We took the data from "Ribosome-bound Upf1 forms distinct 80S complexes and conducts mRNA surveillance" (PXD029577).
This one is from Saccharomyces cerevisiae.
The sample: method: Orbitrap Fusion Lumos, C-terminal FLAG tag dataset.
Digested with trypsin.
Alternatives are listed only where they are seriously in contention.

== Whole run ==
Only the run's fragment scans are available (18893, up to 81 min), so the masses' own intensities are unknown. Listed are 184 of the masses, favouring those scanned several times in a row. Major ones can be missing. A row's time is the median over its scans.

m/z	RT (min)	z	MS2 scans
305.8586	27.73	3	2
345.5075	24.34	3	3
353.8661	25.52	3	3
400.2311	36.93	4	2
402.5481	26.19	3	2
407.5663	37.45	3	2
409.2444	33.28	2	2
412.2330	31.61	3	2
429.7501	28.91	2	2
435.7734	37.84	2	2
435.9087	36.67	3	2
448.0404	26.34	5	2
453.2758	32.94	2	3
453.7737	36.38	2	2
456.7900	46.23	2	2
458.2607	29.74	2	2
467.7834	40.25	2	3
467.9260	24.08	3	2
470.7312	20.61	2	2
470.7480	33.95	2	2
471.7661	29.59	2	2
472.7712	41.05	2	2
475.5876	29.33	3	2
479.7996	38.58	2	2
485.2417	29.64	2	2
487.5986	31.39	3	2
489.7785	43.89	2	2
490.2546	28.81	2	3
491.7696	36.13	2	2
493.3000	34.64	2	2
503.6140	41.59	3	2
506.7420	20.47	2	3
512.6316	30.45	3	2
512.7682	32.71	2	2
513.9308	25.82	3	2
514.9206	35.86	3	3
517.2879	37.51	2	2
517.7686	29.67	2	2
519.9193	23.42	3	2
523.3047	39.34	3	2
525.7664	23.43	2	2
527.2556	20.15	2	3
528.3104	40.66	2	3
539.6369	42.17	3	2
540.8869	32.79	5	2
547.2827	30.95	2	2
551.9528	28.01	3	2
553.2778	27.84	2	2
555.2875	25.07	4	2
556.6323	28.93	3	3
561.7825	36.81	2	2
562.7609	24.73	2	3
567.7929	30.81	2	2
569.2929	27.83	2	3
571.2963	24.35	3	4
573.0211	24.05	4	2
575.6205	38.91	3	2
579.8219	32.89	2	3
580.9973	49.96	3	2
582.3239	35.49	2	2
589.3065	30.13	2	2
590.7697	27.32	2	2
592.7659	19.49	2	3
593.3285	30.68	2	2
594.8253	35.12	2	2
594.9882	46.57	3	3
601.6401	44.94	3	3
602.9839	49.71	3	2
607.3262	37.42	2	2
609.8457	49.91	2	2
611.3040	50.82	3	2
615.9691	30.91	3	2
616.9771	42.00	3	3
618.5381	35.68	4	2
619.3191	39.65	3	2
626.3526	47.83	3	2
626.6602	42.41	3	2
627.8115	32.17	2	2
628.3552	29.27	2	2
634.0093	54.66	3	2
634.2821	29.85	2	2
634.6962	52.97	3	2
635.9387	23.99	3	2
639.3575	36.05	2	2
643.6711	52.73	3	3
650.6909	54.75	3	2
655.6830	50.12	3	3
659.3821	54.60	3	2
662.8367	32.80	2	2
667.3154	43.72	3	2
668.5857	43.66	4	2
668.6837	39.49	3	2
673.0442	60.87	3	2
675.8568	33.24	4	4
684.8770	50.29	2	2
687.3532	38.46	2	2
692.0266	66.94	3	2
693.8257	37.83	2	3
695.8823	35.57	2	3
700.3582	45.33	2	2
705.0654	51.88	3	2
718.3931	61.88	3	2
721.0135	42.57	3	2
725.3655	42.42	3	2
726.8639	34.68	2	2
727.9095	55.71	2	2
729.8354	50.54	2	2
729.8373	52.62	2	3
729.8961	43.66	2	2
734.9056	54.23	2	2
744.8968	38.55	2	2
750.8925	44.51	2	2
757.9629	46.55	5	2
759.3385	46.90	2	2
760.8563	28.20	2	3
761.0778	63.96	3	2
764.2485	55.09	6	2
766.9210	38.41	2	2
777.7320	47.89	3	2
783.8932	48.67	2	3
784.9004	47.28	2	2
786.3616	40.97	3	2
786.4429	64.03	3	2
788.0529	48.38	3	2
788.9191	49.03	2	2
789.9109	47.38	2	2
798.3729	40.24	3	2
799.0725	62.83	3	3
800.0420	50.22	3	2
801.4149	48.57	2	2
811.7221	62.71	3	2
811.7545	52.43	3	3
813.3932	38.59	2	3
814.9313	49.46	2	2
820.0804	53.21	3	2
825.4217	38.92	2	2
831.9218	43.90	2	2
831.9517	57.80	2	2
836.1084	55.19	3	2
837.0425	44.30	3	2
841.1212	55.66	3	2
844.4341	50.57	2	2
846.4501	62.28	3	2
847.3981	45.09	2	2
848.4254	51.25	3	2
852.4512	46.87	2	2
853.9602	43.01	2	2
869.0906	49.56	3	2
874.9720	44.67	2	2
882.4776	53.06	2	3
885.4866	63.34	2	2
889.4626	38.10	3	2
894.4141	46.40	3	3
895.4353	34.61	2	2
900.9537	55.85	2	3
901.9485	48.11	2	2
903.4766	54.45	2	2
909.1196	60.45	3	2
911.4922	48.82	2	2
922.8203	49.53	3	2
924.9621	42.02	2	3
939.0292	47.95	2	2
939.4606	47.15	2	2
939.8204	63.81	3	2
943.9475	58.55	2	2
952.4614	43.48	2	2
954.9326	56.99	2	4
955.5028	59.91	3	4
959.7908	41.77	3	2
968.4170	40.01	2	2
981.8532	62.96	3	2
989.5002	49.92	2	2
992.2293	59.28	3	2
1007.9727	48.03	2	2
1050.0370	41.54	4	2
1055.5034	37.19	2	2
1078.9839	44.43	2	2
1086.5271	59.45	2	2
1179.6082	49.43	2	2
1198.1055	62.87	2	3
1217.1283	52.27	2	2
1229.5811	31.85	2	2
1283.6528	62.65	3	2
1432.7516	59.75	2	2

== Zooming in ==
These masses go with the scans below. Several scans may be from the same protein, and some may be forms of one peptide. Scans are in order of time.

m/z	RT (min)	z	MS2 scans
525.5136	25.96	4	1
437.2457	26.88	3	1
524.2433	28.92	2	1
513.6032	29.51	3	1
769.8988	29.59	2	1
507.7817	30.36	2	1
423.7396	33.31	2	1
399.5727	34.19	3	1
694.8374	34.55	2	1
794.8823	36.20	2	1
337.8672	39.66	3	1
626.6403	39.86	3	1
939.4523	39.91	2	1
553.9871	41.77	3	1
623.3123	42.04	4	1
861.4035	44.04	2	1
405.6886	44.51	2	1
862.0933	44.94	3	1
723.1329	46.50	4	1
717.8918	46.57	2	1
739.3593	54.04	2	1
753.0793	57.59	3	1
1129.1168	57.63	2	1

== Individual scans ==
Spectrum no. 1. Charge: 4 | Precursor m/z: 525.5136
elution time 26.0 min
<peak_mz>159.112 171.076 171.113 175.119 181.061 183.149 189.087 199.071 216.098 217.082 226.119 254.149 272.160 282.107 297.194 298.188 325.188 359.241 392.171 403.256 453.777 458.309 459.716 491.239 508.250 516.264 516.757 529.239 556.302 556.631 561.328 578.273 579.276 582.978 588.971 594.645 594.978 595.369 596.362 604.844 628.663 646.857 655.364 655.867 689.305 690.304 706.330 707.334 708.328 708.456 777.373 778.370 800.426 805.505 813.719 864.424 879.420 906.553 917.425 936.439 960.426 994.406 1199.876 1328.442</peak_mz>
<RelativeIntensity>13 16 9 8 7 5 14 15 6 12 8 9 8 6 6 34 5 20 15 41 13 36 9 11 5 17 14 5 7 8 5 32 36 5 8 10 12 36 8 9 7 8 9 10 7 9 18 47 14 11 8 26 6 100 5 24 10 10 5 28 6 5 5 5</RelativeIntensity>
Sequence: ESTDDNKTSNTTPLHVLAR (prob. 99%)
From: Protein arginine N-methyltransferase 2 (RMT2, Q03305)
Labelled peaks:
175.119	y1
189.087	a2
199.071	b2-H2O
216.098	internal-NT
217.082	b2
298.188	y5 2+
359.241	y3
403.256	y7 2+
453.777	y8 2+
458.309	y4
556.302	y15 3+
556.631	y15 3+ iso1
561.328	y10 2+
594.645	y16 3+
594.978	y16 3+ iso1
595.369	y5
604.844	y11 2+
646.857	y12-NH3 2+
655.364	y12 2+
655.867	y12 2+ iso1
708.456	y6
805.505	y7
906.553	y8

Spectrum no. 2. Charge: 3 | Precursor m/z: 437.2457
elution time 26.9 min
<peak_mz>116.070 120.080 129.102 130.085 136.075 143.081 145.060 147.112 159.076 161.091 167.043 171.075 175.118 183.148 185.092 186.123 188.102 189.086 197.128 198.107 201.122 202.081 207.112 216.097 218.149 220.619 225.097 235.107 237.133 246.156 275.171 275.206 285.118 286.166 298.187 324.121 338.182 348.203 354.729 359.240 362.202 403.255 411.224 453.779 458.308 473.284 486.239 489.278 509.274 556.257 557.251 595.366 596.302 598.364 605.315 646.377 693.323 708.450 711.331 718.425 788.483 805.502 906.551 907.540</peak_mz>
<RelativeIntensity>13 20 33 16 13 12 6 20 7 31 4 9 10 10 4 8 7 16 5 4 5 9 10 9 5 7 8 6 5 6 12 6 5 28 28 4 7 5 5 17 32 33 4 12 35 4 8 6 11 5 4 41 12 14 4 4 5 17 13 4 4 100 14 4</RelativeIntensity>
Against scan 1, the neutral mass is about 789.31 Da lighter. The peaks in common include that scan's y4, y5, y5 2+, y6, y7, y7 2+, y8 and y8 2+.
Sequence: TSNTTPLHVLAR (prob. 99%)
From: Protein arginine N-methyltransferase 2 (RMT2, Q03305)
Labelled peaks:
161.091	a2
171.075	b2-H2O
175.118	y1
188.102	internal-NT-CO
189.086	b2
202.081	internal-SN
216.097	internal-NT
237.133	internal-HV
246.156	y2
285.118	b3-H2O
298.187	y5 2+
348.203	internal-PLH
354.729	y6 2+
359.240	y3
403.255	y7 2+
453.779	y8 2+
458.308	y4
595.366	y5
708.450	y6
788.483	y7-NH3
805.502	y7
906.551	y8

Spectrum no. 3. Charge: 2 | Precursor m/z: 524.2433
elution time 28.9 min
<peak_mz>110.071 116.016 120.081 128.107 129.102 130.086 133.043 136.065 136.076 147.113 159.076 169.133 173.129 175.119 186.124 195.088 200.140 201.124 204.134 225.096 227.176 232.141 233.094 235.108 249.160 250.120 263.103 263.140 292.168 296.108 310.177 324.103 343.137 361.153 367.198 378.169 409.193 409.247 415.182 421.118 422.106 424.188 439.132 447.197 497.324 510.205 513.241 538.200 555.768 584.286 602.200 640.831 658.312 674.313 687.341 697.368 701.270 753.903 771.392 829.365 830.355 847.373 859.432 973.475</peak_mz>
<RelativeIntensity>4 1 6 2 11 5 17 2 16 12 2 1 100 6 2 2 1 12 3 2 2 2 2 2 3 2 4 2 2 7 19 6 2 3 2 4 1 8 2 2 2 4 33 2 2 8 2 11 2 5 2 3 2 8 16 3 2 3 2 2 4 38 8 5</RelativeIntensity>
Sequence: SLC(+57.02)YDVYK (prob. 99%)
From: Protein arginine N-methyltransferase 2 (RMT2, Q03305)
Labelled peaks:
129.102	y1-H2O
130.086	y1-NH3
133.043	C(cam) immonium
136.076	Y immonium
147.113	y1
173.129	a2
201.124	b2
263.140	internal-VY
292.168	y2-H2O
296.108	internal-C(+57.02)Y-CO
310.177	y2
324.103	internal-C(+57.02)Y
361.153	b3
378.169	internal-YDV
409.247	y3
415.182	y6-H2O 2+
424.188	y6 2+
439.132	internal-C(+57.02)YD
538.200	internal-C(+57.02)YDV
687.341	y5
829.365	y6-H2O
830.355	y6-NH3
847.373	y6

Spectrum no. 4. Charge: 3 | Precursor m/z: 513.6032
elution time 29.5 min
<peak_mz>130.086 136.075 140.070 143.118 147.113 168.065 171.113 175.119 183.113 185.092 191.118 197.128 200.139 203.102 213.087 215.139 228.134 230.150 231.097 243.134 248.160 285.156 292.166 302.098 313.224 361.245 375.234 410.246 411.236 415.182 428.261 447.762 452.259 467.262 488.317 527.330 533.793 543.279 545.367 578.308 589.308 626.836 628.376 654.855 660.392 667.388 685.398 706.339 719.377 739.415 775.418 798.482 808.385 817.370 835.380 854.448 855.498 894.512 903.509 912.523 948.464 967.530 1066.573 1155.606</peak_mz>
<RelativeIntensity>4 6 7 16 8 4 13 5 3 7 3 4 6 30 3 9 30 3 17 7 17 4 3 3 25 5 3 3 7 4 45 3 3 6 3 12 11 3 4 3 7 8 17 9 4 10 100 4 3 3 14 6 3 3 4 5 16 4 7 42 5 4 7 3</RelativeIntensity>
Sequence: TELEYKDDALITK (prob. 99%)
From: Protein arginine N-methyltransferase 2 (RMT2, Q03305)
Labelled peaks:
130.086	y1-NH3
136.075	Y immonium
147.113	y1
203.102	a2
213.087	b2-H2O
230.150	y2-H2O
231.097	b2
248.160	y2
302.098	internal-DDA
361.245	y3
415.182	internal-DDAL
452.259	y8 2+
533.793	y9 2+
545.367	y5
589.308	y10-H2O 2+
654.855	y11 2+
660.392	y6
719.377	y12 2+
775.418	y7
903.509	y8
1066.573	y9

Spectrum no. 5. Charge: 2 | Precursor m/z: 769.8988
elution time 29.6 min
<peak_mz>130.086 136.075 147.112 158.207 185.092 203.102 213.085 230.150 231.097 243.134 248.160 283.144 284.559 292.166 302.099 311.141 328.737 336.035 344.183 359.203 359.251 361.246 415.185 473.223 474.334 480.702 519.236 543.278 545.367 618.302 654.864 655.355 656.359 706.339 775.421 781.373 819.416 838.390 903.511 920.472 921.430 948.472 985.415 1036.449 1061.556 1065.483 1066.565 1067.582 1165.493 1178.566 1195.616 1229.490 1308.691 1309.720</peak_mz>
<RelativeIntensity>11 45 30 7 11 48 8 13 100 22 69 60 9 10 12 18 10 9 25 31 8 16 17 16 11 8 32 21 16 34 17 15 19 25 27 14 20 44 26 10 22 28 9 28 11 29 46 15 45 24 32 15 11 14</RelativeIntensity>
The same neutral mass as scan 4, at another charge and at about the same time. Recurring here: scan 4's y1, y2, y3, y5, y7, y8, y9 and y11 2+.
Sequence: TELEYKDDALITK (prob. 99%)
From: Protein arginine N-methyltransferase 2 (RMT2, Q03305)
Labelled peaks:
130.086	y1-NH3
136.075	Y immonium
147.112	y1
203.102	a2
213.085	b2-H2O
230.150	y2-H2O
231.097	b2
243.134	internal-EL
248.160	y2
292.166	internal-YK
302.099	internal-DDA
344.183	b3
361.246	y3
415.185	internal-DDAL
473.223	b4
474.334	y4
545.367	y5
654.864	y11 2+
775.421	y7
903.511	y8
1065.483	b9
1066.565	y9
1178.566	b10
1195.616	y10
1308.691	y11

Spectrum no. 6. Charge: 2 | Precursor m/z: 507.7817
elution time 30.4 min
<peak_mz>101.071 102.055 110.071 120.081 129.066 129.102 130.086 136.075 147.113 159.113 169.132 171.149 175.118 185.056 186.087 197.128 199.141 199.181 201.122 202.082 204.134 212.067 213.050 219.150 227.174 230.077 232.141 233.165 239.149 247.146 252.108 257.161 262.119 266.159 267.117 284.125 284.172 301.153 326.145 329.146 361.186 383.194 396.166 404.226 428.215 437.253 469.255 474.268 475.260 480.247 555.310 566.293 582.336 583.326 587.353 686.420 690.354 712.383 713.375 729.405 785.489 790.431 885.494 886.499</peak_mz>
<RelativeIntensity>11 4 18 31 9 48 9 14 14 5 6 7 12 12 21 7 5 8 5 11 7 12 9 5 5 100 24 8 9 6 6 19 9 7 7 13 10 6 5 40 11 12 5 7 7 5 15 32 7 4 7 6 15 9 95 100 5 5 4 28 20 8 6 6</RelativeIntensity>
Sequence: DNVVILEGR (prob. 99%)
From: Protein arginine N-methyltransferase 2 (RMT2, Q03305)
Labelled peaks:
102.055	E immonium
175.118	y1
199.181	internal-IL-CO
202.082	a2
212.067	b2-H2O
213.050	b2-NH3
227.174	internal-IL
230.077	b2
232.141	y2
301.153	a3
329.146	b3
361.186	y3
428.215	b4
474.268	y4
587.353	y5
686.420	y6
785.489	y7

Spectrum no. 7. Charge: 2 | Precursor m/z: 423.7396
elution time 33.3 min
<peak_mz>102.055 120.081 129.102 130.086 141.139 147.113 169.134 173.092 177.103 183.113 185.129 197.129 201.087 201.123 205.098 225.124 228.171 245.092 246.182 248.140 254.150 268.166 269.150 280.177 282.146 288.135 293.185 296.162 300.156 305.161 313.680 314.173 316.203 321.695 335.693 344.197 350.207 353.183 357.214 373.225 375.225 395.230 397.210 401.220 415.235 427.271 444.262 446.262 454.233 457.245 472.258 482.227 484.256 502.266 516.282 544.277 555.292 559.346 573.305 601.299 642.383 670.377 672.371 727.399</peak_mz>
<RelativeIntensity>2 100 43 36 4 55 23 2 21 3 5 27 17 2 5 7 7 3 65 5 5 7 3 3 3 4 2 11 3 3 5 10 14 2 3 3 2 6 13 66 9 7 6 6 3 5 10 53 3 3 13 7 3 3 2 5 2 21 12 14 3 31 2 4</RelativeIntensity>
Sequence: no confident match

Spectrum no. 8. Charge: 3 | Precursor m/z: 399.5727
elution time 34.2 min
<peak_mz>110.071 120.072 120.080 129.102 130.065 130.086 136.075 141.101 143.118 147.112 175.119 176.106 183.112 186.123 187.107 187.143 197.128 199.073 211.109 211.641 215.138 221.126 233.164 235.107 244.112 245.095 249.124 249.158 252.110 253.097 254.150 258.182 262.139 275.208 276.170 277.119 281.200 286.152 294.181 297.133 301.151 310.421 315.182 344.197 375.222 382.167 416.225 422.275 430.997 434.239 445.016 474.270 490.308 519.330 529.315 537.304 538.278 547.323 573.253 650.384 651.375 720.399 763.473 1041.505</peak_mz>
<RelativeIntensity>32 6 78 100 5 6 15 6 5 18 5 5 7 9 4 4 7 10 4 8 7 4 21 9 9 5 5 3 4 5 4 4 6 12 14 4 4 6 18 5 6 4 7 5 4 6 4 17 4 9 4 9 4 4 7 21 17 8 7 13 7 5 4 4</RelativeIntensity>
Sequence: GKFTLLDFKK (prob. 99%)
From: Signal recognition particle subunit SRP54 (SRP54, P20424)
Labelled peaks:
120.080	F immonium
129.102	y1-H2O
130.086	y1-NH3
147.112	y1
186.123	b2
211.641	y3 2+
258.182	y2-NH3
275.208	y2
315.182	b3-H2O
416.225	b4-H2O
422.275	y3
434.239	b4
519.330	a5
529.315	b5-H2O
537.304	y4
547.323	b5
650.384	y5
763.473	y6

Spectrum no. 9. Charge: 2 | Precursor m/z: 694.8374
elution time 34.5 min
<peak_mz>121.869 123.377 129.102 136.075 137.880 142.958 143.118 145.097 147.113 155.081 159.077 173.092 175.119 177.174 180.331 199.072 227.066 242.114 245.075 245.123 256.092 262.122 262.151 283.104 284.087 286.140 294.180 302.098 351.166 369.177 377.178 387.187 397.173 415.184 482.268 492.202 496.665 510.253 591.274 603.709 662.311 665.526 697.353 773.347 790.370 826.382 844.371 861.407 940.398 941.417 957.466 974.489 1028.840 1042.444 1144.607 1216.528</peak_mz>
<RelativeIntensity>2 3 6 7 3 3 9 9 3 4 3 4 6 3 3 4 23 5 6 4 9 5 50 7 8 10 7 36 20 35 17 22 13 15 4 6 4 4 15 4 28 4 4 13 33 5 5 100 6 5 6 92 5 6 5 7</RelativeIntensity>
Sequence: EDGIIAQAVDDSR (prob. 99%)
From: Proliferating cell nuclear antigen (POL30, P15873)
Labelled peaks:
175.119	y1
227.066	b2-H2O
245.075	b2
245.123	y2-NH3
262.151	y2
284.087	b3-H2O
286.140	internal-DGI
302.098	b3
377.178	y3
387.187	a4
397.173	b4-H2O
415.184	b4
492.202	y4
510.253	b5-H2O
591.274	y5
662.311	y6
773.347	y7-NH3
790.370	y7
861.407	y8
957.466	y9-NH3
974.489	y9

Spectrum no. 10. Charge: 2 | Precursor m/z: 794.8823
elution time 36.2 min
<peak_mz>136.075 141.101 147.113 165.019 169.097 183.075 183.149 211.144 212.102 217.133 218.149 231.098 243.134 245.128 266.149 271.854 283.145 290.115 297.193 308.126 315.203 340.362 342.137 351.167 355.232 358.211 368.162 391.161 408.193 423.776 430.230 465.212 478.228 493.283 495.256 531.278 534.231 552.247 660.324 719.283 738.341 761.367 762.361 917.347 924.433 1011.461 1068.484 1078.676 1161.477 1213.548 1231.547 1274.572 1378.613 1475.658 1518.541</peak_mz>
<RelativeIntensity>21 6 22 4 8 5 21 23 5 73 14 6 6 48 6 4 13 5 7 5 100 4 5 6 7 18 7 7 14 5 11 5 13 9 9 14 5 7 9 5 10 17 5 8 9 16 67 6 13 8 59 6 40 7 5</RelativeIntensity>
Sequence: IPFYGSYTETDPAK (prob. 99%)
From: Signal recognition particle subunit SRP54 (SRP54, P20424)
Labelled peaks:
136.075	Y immonium
141.101	internal-PA-CO
147.113	y1
169.097	internal-PA
183.149	a2
211.144	b2
217.133	internal-PF-CO
218.149	y2
231.098	internal-TE
245.128	internal-PF
290.115	internal-YGS-H2O
297.193	y3-H2O
308.126	internal-YGS
315.203	y3
358.211	b3
368.162	internal-FYG
408.193	internal-PFY
430.230	y4
465.212	internal-PFYG
531.278	y5
552.247	internal-PFYGS
660.324	y6
738.341	y13 2+
761.367	y7
924.433	y8
1011.461	y9
1068.484	y10
1213.548	y11-H2O
1231.547	y11
1378.613	y12
1475.658	y13

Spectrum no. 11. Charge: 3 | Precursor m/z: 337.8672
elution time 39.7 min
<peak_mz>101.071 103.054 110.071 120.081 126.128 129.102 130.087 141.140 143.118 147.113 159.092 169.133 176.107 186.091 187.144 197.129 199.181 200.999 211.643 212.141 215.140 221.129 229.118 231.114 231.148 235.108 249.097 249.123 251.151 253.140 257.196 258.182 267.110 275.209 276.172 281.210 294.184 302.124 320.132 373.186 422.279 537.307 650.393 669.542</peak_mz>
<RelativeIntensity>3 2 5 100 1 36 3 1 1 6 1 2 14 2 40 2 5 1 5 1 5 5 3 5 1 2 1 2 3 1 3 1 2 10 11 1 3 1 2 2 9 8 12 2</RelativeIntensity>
Relative to scan 8, the neutral mass is about 185.12 Da lighter. Shared peaks include that scan's y1, y2, y3, y3 2+, y4 and y5. Moved by the same mass: scan 8's b4 to 249.123 (b2 here).
Sequence: FTLLDFKK (prob. 99%)
From: Signal recognition particle subunit SRP54 (SRP54, P20424)
Labelled peaks:
120.081	F immonium
129.102	y1-H2O
130.087	y1-NH3
147.113	y1
187.144	internal-TL-CO
197.129	internal-TL-H2O
211.643	y3 2+
215.140	internal-TL
221.129	a2
229.118	internal-LD
231.114	b2-H2O
249.123	b2
257.196	y2-H2O
258.182	y2-NH3
275.209	y2
276.172	internal-FK
422.279	y3
537.307	y4
650.393	y5

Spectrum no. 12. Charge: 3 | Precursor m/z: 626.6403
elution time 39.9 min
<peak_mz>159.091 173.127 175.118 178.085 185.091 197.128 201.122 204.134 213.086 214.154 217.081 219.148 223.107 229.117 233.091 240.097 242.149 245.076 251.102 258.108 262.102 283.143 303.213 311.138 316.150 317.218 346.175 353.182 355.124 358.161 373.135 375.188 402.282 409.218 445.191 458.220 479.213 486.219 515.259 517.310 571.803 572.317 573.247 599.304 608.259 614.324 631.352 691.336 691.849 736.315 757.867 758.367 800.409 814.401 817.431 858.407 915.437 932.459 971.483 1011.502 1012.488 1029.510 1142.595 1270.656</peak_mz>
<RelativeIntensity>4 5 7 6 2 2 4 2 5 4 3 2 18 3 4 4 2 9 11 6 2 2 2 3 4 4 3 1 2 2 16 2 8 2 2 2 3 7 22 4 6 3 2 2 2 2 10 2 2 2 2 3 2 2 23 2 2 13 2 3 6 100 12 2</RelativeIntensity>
Sequence: YSLDEQLPDWNDVKR (prob. 99%)
From: Protein arginine N-methyltransferase 2 (RMT2, Q03305)
Labelled peaks:
159.091	W immonium
173.127	internal-SL-CO
175.118	y1
185.091	internal-PD-CO
201.122	internal-SL
213.086	internal-PD
214.154	internal-QL-CO
217.081	internal-DE-CO
223.107	a2
229.117	internal-LD
233.091	b2-H2O
240.097	internal-EQ-H2O
242.149	internal-QL
245.076	internal-DE
251.102	b2
258.108	internal-EQ
303.213	y2
316.150	internal-SLD
346.175	b3-H2O
355.124	internal-DEQ-H2O
358.161	internal-LDE
373.135	internal-DEQ
402.282	y3
409.218	y6 2+
445.191	internal-SLDE
458.220	y7-NH3 2+
479.213	b4
486.219	internal-LDEQ
515.259	y8 2+
517.310	y4
571.803	y9 2+
608.259	b5
614.324	y5-NH3
631.352	y5
736.315	b6
757.867	y12 2+
758.367	y12 2+ iso1
800.409	y6-NH3
814.401	y13 2+
817.431	y6
915.437	y7-NH3
932.459	y7
1011.502	y8-H2O
1012.488	y8-NH3
1029.510	y8
1142.595	y9
1270.656	y10

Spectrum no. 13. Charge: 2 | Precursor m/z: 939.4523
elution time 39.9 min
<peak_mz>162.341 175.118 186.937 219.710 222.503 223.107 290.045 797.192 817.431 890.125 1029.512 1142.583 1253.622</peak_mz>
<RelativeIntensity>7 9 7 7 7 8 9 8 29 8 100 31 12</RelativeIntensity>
The same neutral mass as scan 12, at another charge and at about the same time. The peaks in common include that scan's y1, y6, y8 and y9.
Sequence: YSLDEQLPDWNDVKR (prob. 90%)
From: Protein arginine N-methyltransferase 2 (RMT2, Q03305)
Labelled peaks:
175.118	y1
223.107	a2
817.431	y6
1029.512	y8
1142.583	y9
1253.622	y10-NH3

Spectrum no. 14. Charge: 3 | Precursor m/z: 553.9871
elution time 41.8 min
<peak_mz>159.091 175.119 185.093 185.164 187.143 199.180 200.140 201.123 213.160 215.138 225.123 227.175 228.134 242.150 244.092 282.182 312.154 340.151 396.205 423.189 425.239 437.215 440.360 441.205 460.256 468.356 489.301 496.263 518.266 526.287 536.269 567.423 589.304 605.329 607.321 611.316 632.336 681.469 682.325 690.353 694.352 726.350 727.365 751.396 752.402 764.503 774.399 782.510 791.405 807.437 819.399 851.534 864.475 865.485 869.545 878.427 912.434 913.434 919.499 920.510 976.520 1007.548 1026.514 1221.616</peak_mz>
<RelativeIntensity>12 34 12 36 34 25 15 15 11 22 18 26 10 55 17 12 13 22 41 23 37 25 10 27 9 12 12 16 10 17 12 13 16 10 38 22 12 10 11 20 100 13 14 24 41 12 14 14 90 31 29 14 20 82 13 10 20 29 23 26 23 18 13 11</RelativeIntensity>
Sequence: KLLIVGGTSPSGLFDR (prob. 99%)
From: tRNA wybutosine-synthesizing protein 4 (PPM2, Q08282)
Labelled peaks:
175.119	y1
396.205	y7 2+
437.215	y3
440.360	a4
468.356	b4
567.423	b5
589.304	y5-H2O
607.321	y5
681.469	b7
694.352	y6
764.503	b8-H2O
782.510	b8
791.405	y7
851.534	b9-H2O
869.545	b9
878.427	y8

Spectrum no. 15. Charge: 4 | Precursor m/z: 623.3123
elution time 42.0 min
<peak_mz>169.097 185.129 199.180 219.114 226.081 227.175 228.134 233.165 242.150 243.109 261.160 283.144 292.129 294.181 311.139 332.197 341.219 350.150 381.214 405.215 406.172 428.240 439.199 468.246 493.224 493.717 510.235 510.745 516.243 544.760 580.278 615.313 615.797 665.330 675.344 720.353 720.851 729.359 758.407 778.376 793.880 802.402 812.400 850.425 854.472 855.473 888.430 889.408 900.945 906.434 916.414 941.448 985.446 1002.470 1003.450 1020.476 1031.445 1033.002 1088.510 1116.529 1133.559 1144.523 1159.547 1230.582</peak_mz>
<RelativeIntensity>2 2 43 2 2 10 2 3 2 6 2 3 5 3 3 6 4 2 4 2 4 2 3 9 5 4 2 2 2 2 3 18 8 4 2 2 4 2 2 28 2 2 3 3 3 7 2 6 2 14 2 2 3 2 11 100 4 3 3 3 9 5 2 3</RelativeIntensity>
Sequence: SGIPATYTLEQVAAFEHEEKNR (prob. 90%)
From: Protein arginine N-methyltransferase 2 (RMT2, Q03305)
Labelled peaks:
544.760	y8 2+
580.278	y9 2+
615.797	y10 2+
665.330	y11 2+
675.344	y5
720.353	y12-H2O 2+
720.851	y12-NH3 2+
729.359	y12 2+
793.880	y13 2+
812.400	y6
850.425	y14 2+
900.945	y15 2+
941.448	y7
1033.002	y17 2+
1088.510	y8
1159.547	y9
1230.582	y10

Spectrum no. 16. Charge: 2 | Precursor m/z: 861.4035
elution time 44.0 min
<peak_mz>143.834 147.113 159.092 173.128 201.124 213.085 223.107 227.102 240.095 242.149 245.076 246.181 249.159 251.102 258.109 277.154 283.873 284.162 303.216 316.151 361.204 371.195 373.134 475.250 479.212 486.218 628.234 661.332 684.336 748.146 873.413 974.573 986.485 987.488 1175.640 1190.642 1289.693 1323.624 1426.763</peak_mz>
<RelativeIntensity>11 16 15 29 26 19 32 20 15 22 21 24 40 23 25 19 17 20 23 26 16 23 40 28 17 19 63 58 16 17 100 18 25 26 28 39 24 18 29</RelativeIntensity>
Relative to scan 13, this peptide measures about 156.10 Da lighter. Moved by the same mass: that scan's y6 to 661.332 (y5 here), y8 to 873.413 (y7 here), y9 to 986.485 (y8 here).
Sequence: YSLDEQLPDWNDVK (prob. 99%)
From: Protein arginine N-methyltransferase 2 (RMT2, Q03305)
Labelled peaks:
147.113	y1
159.092	W immonium
223.107	a2
246.181	y2
251.102	b2
316.151	internal-SLD
361.204	y3
371.195	internal-EQL
373.134	internal-DEQ
475.250	y4
479.212	b4
486.218	internal-LDEQ
628.234	internal-PDWND
661.332	y5
873.413	y7
986.485	y8
987.488	y8 iso1

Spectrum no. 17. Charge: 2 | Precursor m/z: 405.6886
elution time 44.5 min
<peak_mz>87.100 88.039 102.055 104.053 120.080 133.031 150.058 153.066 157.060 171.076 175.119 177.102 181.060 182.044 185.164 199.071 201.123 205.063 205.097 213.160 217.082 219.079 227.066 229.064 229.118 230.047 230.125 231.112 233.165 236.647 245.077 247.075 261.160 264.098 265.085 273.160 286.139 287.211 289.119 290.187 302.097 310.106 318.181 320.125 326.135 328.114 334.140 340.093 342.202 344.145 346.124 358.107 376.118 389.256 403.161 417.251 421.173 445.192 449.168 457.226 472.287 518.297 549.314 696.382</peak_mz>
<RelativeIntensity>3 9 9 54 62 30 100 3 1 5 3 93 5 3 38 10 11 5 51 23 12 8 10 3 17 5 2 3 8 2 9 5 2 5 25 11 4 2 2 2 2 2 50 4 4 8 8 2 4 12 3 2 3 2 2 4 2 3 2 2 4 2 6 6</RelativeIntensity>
Sequence: GFIVEDM (prob. 99%)
From: Large ribosomal subunit protein uL6B (RPL9B, P51401)
Labelled peaks:
88.039	D immonium
102.055	E immonium
104.053	M immonium
120.080	F immonium
150.058	y1
177.102	a2
185.164	internal-IV-CO
201.123	internal-VE-CO
205.097	b2
213.160	internal-IV
217.082	internal-ED-CO
227.066	internal-ED-H2O
229.118	internal-VE
233.165	internal-FI-CO
245.077	internal-ED
247.075	y2-H2O
261.160	internal-FI
265.085	y2
290.187	a3
318.181	b3
326.135	internal-VED-H2O
342.202	internal-IVE
344.145	internal-VED
376.118	y3-H2O
389.256	a4
417.251	b4
457.226	internal-IVED

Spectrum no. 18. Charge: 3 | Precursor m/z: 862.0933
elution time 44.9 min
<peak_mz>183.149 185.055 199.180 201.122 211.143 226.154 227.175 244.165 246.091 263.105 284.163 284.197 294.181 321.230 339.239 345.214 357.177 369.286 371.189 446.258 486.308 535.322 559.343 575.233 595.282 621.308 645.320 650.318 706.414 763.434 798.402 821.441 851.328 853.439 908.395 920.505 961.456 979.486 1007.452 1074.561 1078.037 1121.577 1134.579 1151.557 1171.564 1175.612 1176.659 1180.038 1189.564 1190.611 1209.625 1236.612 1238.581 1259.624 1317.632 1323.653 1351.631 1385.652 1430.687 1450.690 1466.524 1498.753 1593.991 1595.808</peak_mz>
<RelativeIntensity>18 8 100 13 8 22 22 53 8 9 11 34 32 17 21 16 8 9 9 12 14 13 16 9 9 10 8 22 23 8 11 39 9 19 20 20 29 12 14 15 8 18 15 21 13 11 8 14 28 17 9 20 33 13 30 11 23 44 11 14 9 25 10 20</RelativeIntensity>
Sequence: IIGLSEDKDYVDDSNVDFLTTPK (prob. 99%)
From: tRNA wybutosine-synthesizing protein 4 (PPM2, Q08282)
Labelled peaks:
199.180	a2
227.175	b2
244.165	y2
284.197	b3
345.214	y3
446.258	y4
559.343	y5
706.414	y6
821.441	y7
920.505	y8
1121.577	y10
1134.579	b10
1236.612	y11
1351.631	y12
1450.690	y13
Likely interfering peptide: KPIFSGDSEIDQIFK, 2+, precursor 862.44. Ions: b2 226.154, y2 294.181, b3 339.239, b4 486.308, y4 535.322, y6 763.434, b9 961.456, y10 1151.557, b11 1189.564, y11 1238.581, b12 1317.632, y12 1385.652

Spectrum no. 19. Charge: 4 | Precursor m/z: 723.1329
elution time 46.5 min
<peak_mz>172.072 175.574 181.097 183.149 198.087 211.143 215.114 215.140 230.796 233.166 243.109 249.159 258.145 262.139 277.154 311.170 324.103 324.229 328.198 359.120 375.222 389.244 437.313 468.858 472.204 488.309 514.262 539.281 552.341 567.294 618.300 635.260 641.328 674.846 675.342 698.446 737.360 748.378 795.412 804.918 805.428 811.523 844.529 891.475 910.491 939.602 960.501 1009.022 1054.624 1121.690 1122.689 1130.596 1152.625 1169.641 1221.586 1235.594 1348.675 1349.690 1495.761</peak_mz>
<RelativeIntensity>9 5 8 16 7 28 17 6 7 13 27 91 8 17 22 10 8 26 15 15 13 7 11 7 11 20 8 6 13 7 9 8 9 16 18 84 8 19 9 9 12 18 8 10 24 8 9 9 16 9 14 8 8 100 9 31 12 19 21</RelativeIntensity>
Sequence: GGGAISAVAATNTPIIFIGTGEHIHDLEK (prob. 90%)
From: Signal recognition particle subunit SRP54 (SRP54, P20424)
Labelled peaks:
172.072	b3
215.114	a4
243.109	b4
258.145	y2-H2O
324.229	internal-PII
389.244	y3
514.262	b7
618.300	y11 2+
641.328	y5
674.846	y12 2+
675.342	y12 2+ iso1
748.378	y13 2+
804.918	y14 2+
891.475	y7
960.501	y17 2+
1009.022	y18-NH3 2+
1130.596	y21-NH3 2+
1235.594	y11
1348.675	y12
1349.690	y12 iso1
1495.761	y13
Likely interfering peptide: YIDDQIPILIDK, 2+, precursor 723.40. Ions: y2 262.139, b2 277.154, y3 375.222, y4 488.309, y6 698.446, y7 811.523, y10 1169.641

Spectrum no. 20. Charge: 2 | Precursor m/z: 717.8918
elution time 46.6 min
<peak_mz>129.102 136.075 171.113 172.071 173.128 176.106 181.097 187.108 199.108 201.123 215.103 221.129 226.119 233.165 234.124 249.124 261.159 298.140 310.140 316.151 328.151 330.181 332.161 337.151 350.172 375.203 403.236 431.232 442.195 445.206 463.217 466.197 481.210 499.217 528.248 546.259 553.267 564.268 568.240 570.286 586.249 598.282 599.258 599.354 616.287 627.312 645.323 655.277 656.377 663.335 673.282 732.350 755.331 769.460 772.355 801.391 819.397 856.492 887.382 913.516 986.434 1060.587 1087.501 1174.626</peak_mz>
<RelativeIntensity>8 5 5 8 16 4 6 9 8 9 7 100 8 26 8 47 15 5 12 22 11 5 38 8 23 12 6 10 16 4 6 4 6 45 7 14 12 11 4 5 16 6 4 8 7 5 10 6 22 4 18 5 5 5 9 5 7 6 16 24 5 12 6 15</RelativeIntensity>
Sequence: FLNFGSIGPQLNK (prob. 99%)
From: Vacuolar protein sorting-associated protein 33 (VPS33, P20795)
Labelled peaks:
129.102	y1-H2O
233.165	a2
261.159	b2
375.203	b3
599.354	y5
656.377	y6
769.460	y7
856.492	y8
913.516	y9
1060.587	y10
1174.626	b11

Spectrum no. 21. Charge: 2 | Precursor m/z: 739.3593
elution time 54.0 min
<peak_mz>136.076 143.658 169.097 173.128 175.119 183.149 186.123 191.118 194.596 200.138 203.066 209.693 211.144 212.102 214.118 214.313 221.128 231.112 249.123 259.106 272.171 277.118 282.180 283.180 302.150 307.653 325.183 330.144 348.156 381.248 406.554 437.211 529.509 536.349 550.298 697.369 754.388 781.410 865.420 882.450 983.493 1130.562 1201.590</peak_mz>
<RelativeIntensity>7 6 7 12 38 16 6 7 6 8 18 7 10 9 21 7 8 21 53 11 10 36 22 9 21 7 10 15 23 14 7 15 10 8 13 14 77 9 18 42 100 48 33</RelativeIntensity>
Sequence: EFAFTQGFLFDR (prob. 99%)
From: tRNA wybutosine-synthesizing protein 4 (PPM2, Q08282)
Labelled peaks:
175.119	y1
249.123	a2
259.106	b2-H2O
277.118	b2
330.144	b3-H2O
348.156	b3
437.211	y3
550.298	y4
697.369	y5
754.388	y6
865.420	y7-NH3
882.450	y7
983.493	y8
1130.562	y9
1201.590	y10

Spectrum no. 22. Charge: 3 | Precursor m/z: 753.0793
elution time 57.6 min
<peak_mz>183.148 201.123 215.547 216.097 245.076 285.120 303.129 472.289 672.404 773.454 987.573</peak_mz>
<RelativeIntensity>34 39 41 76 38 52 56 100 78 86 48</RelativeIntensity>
Sequence: TNSIISLDPLSETLTSIPISR (prob. 90%)
From: tRNA wybutosine-synthesizing protein 4 (PPM2, Q08282)
Labelled peaks:
201.123	internal-SI
216.097	b2
285.120	b3-H2O
303.129	b3
472.289	y4
672.404	y6
773.454	y7
987.573	y9

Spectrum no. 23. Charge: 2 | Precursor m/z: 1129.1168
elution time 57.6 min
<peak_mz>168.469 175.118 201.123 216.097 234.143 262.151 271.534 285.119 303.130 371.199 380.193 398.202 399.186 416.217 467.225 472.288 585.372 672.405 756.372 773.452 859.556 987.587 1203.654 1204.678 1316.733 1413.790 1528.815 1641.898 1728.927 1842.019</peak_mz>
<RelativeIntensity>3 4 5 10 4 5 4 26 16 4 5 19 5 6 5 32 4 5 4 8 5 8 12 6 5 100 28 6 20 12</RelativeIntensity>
The same neutral mass as scan 22, in a different charge state and at about the same time. Shared peaks include scan 22's b2, b3, y4, y6, y7 and y9.
Sequence: TNSIISLDPLSETLTSIPISR (prob. 99%)
From: tRNA wybutosine-synthesizing protein 4 (PPM2, Q08282)
Labelled peaks:
175.118	y1
201.123	internal-SI
216.097	b2
262.151	y2
285.119	b3-H2O
303.130	b3
398.202	b4-H2O
399.186	b4-NH3
416.217	b4
472.288	y4
585.372	y5
672.405	y6
773.452	y7
987.587	y9
1203.654	y11
1316.733	y12
1413.790	y13
1528.815	y14
1641.898	y15
1728.927	y16
1842.019	y17

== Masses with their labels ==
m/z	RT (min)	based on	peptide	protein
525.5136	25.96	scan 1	ESTDDNKTSNTTPLHVLAR	RMT2
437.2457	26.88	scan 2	TSNTTPLHVLAR	RMT2
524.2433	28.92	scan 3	SLC(+57.02)YDVYK	RMT2
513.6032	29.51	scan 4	TELEYKDDALITK	RMT2
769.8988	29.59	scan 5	TELEYKDDALITK	RMT2
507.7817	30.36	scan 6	DNVVILEGR	RMT2
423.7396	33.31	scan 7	no label	-
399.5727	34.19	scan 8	GKFTLLDFKK	SRP54
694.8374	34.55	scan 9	EDGIIAQAVDDSR	POL30
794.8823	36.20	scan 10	IPFYGSYTETDPAK	SRP54
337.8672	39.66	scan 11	FTLLDFKK	SRP54
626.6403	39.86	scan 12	YSLDEQLPDWNDVKR	RMT2
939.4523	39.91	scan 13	YSLDEQLPDWNDVKR	RMT2
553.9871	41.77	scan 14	KLLIVGGTSPSGLFDR	PPM2
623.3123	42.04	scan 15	SGIPATYTLEQVAAFEHEEKNR	RMT2
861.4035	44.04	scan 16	YSLDEQLPDWNDVK	RMT2
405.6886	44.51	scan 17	GFIVEDM	RPL9B
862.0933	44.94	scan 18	IIGLSEDKDYVDDSNVDFLTTPK	PPM2
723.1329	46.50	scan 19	GGGAISAVAATNTPIIFIGTGEHIHDLEK	SRP54
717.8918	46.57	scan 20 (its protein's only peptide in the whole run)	FLNFGSIGPQLNK	VPS33 (rests on one peptide)
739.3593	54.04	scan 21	EFAFTQGFLFDR	PPM2
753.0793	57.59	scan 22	TNSIISLDPLSETLTSIPISR	PPM2
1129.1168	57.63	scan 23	TNSIISLDPLSETLTSIPISR	PPM2

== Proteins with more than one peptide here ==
- Scans 1, 2, 3, 4, 5, 6, 12, 13, 15 and 16: 8 peptides of Protein arginine N-methyltransferase 2 (RMT2, Q03305). These scans cover residues 30-51, 59-77, 199-211, 289-297, 356-363 and 382-396 of its 412 residues.
- Scans 8, 10, 11 and 19: 4 peptides of Signal recognition particle subunit SRP54 (SRP54, P20424). These scans cover residues 165-178, 264-292 and 334-343 of its 541 residues.
- Scans 14, 18, 21, 22 and 23: 4 peptides of tRNA wybutosine-synthesizing protein 4 (PPM2, Q08282). These scans cover residues 167-189, 353-364 and 609-645 of its 695 residues.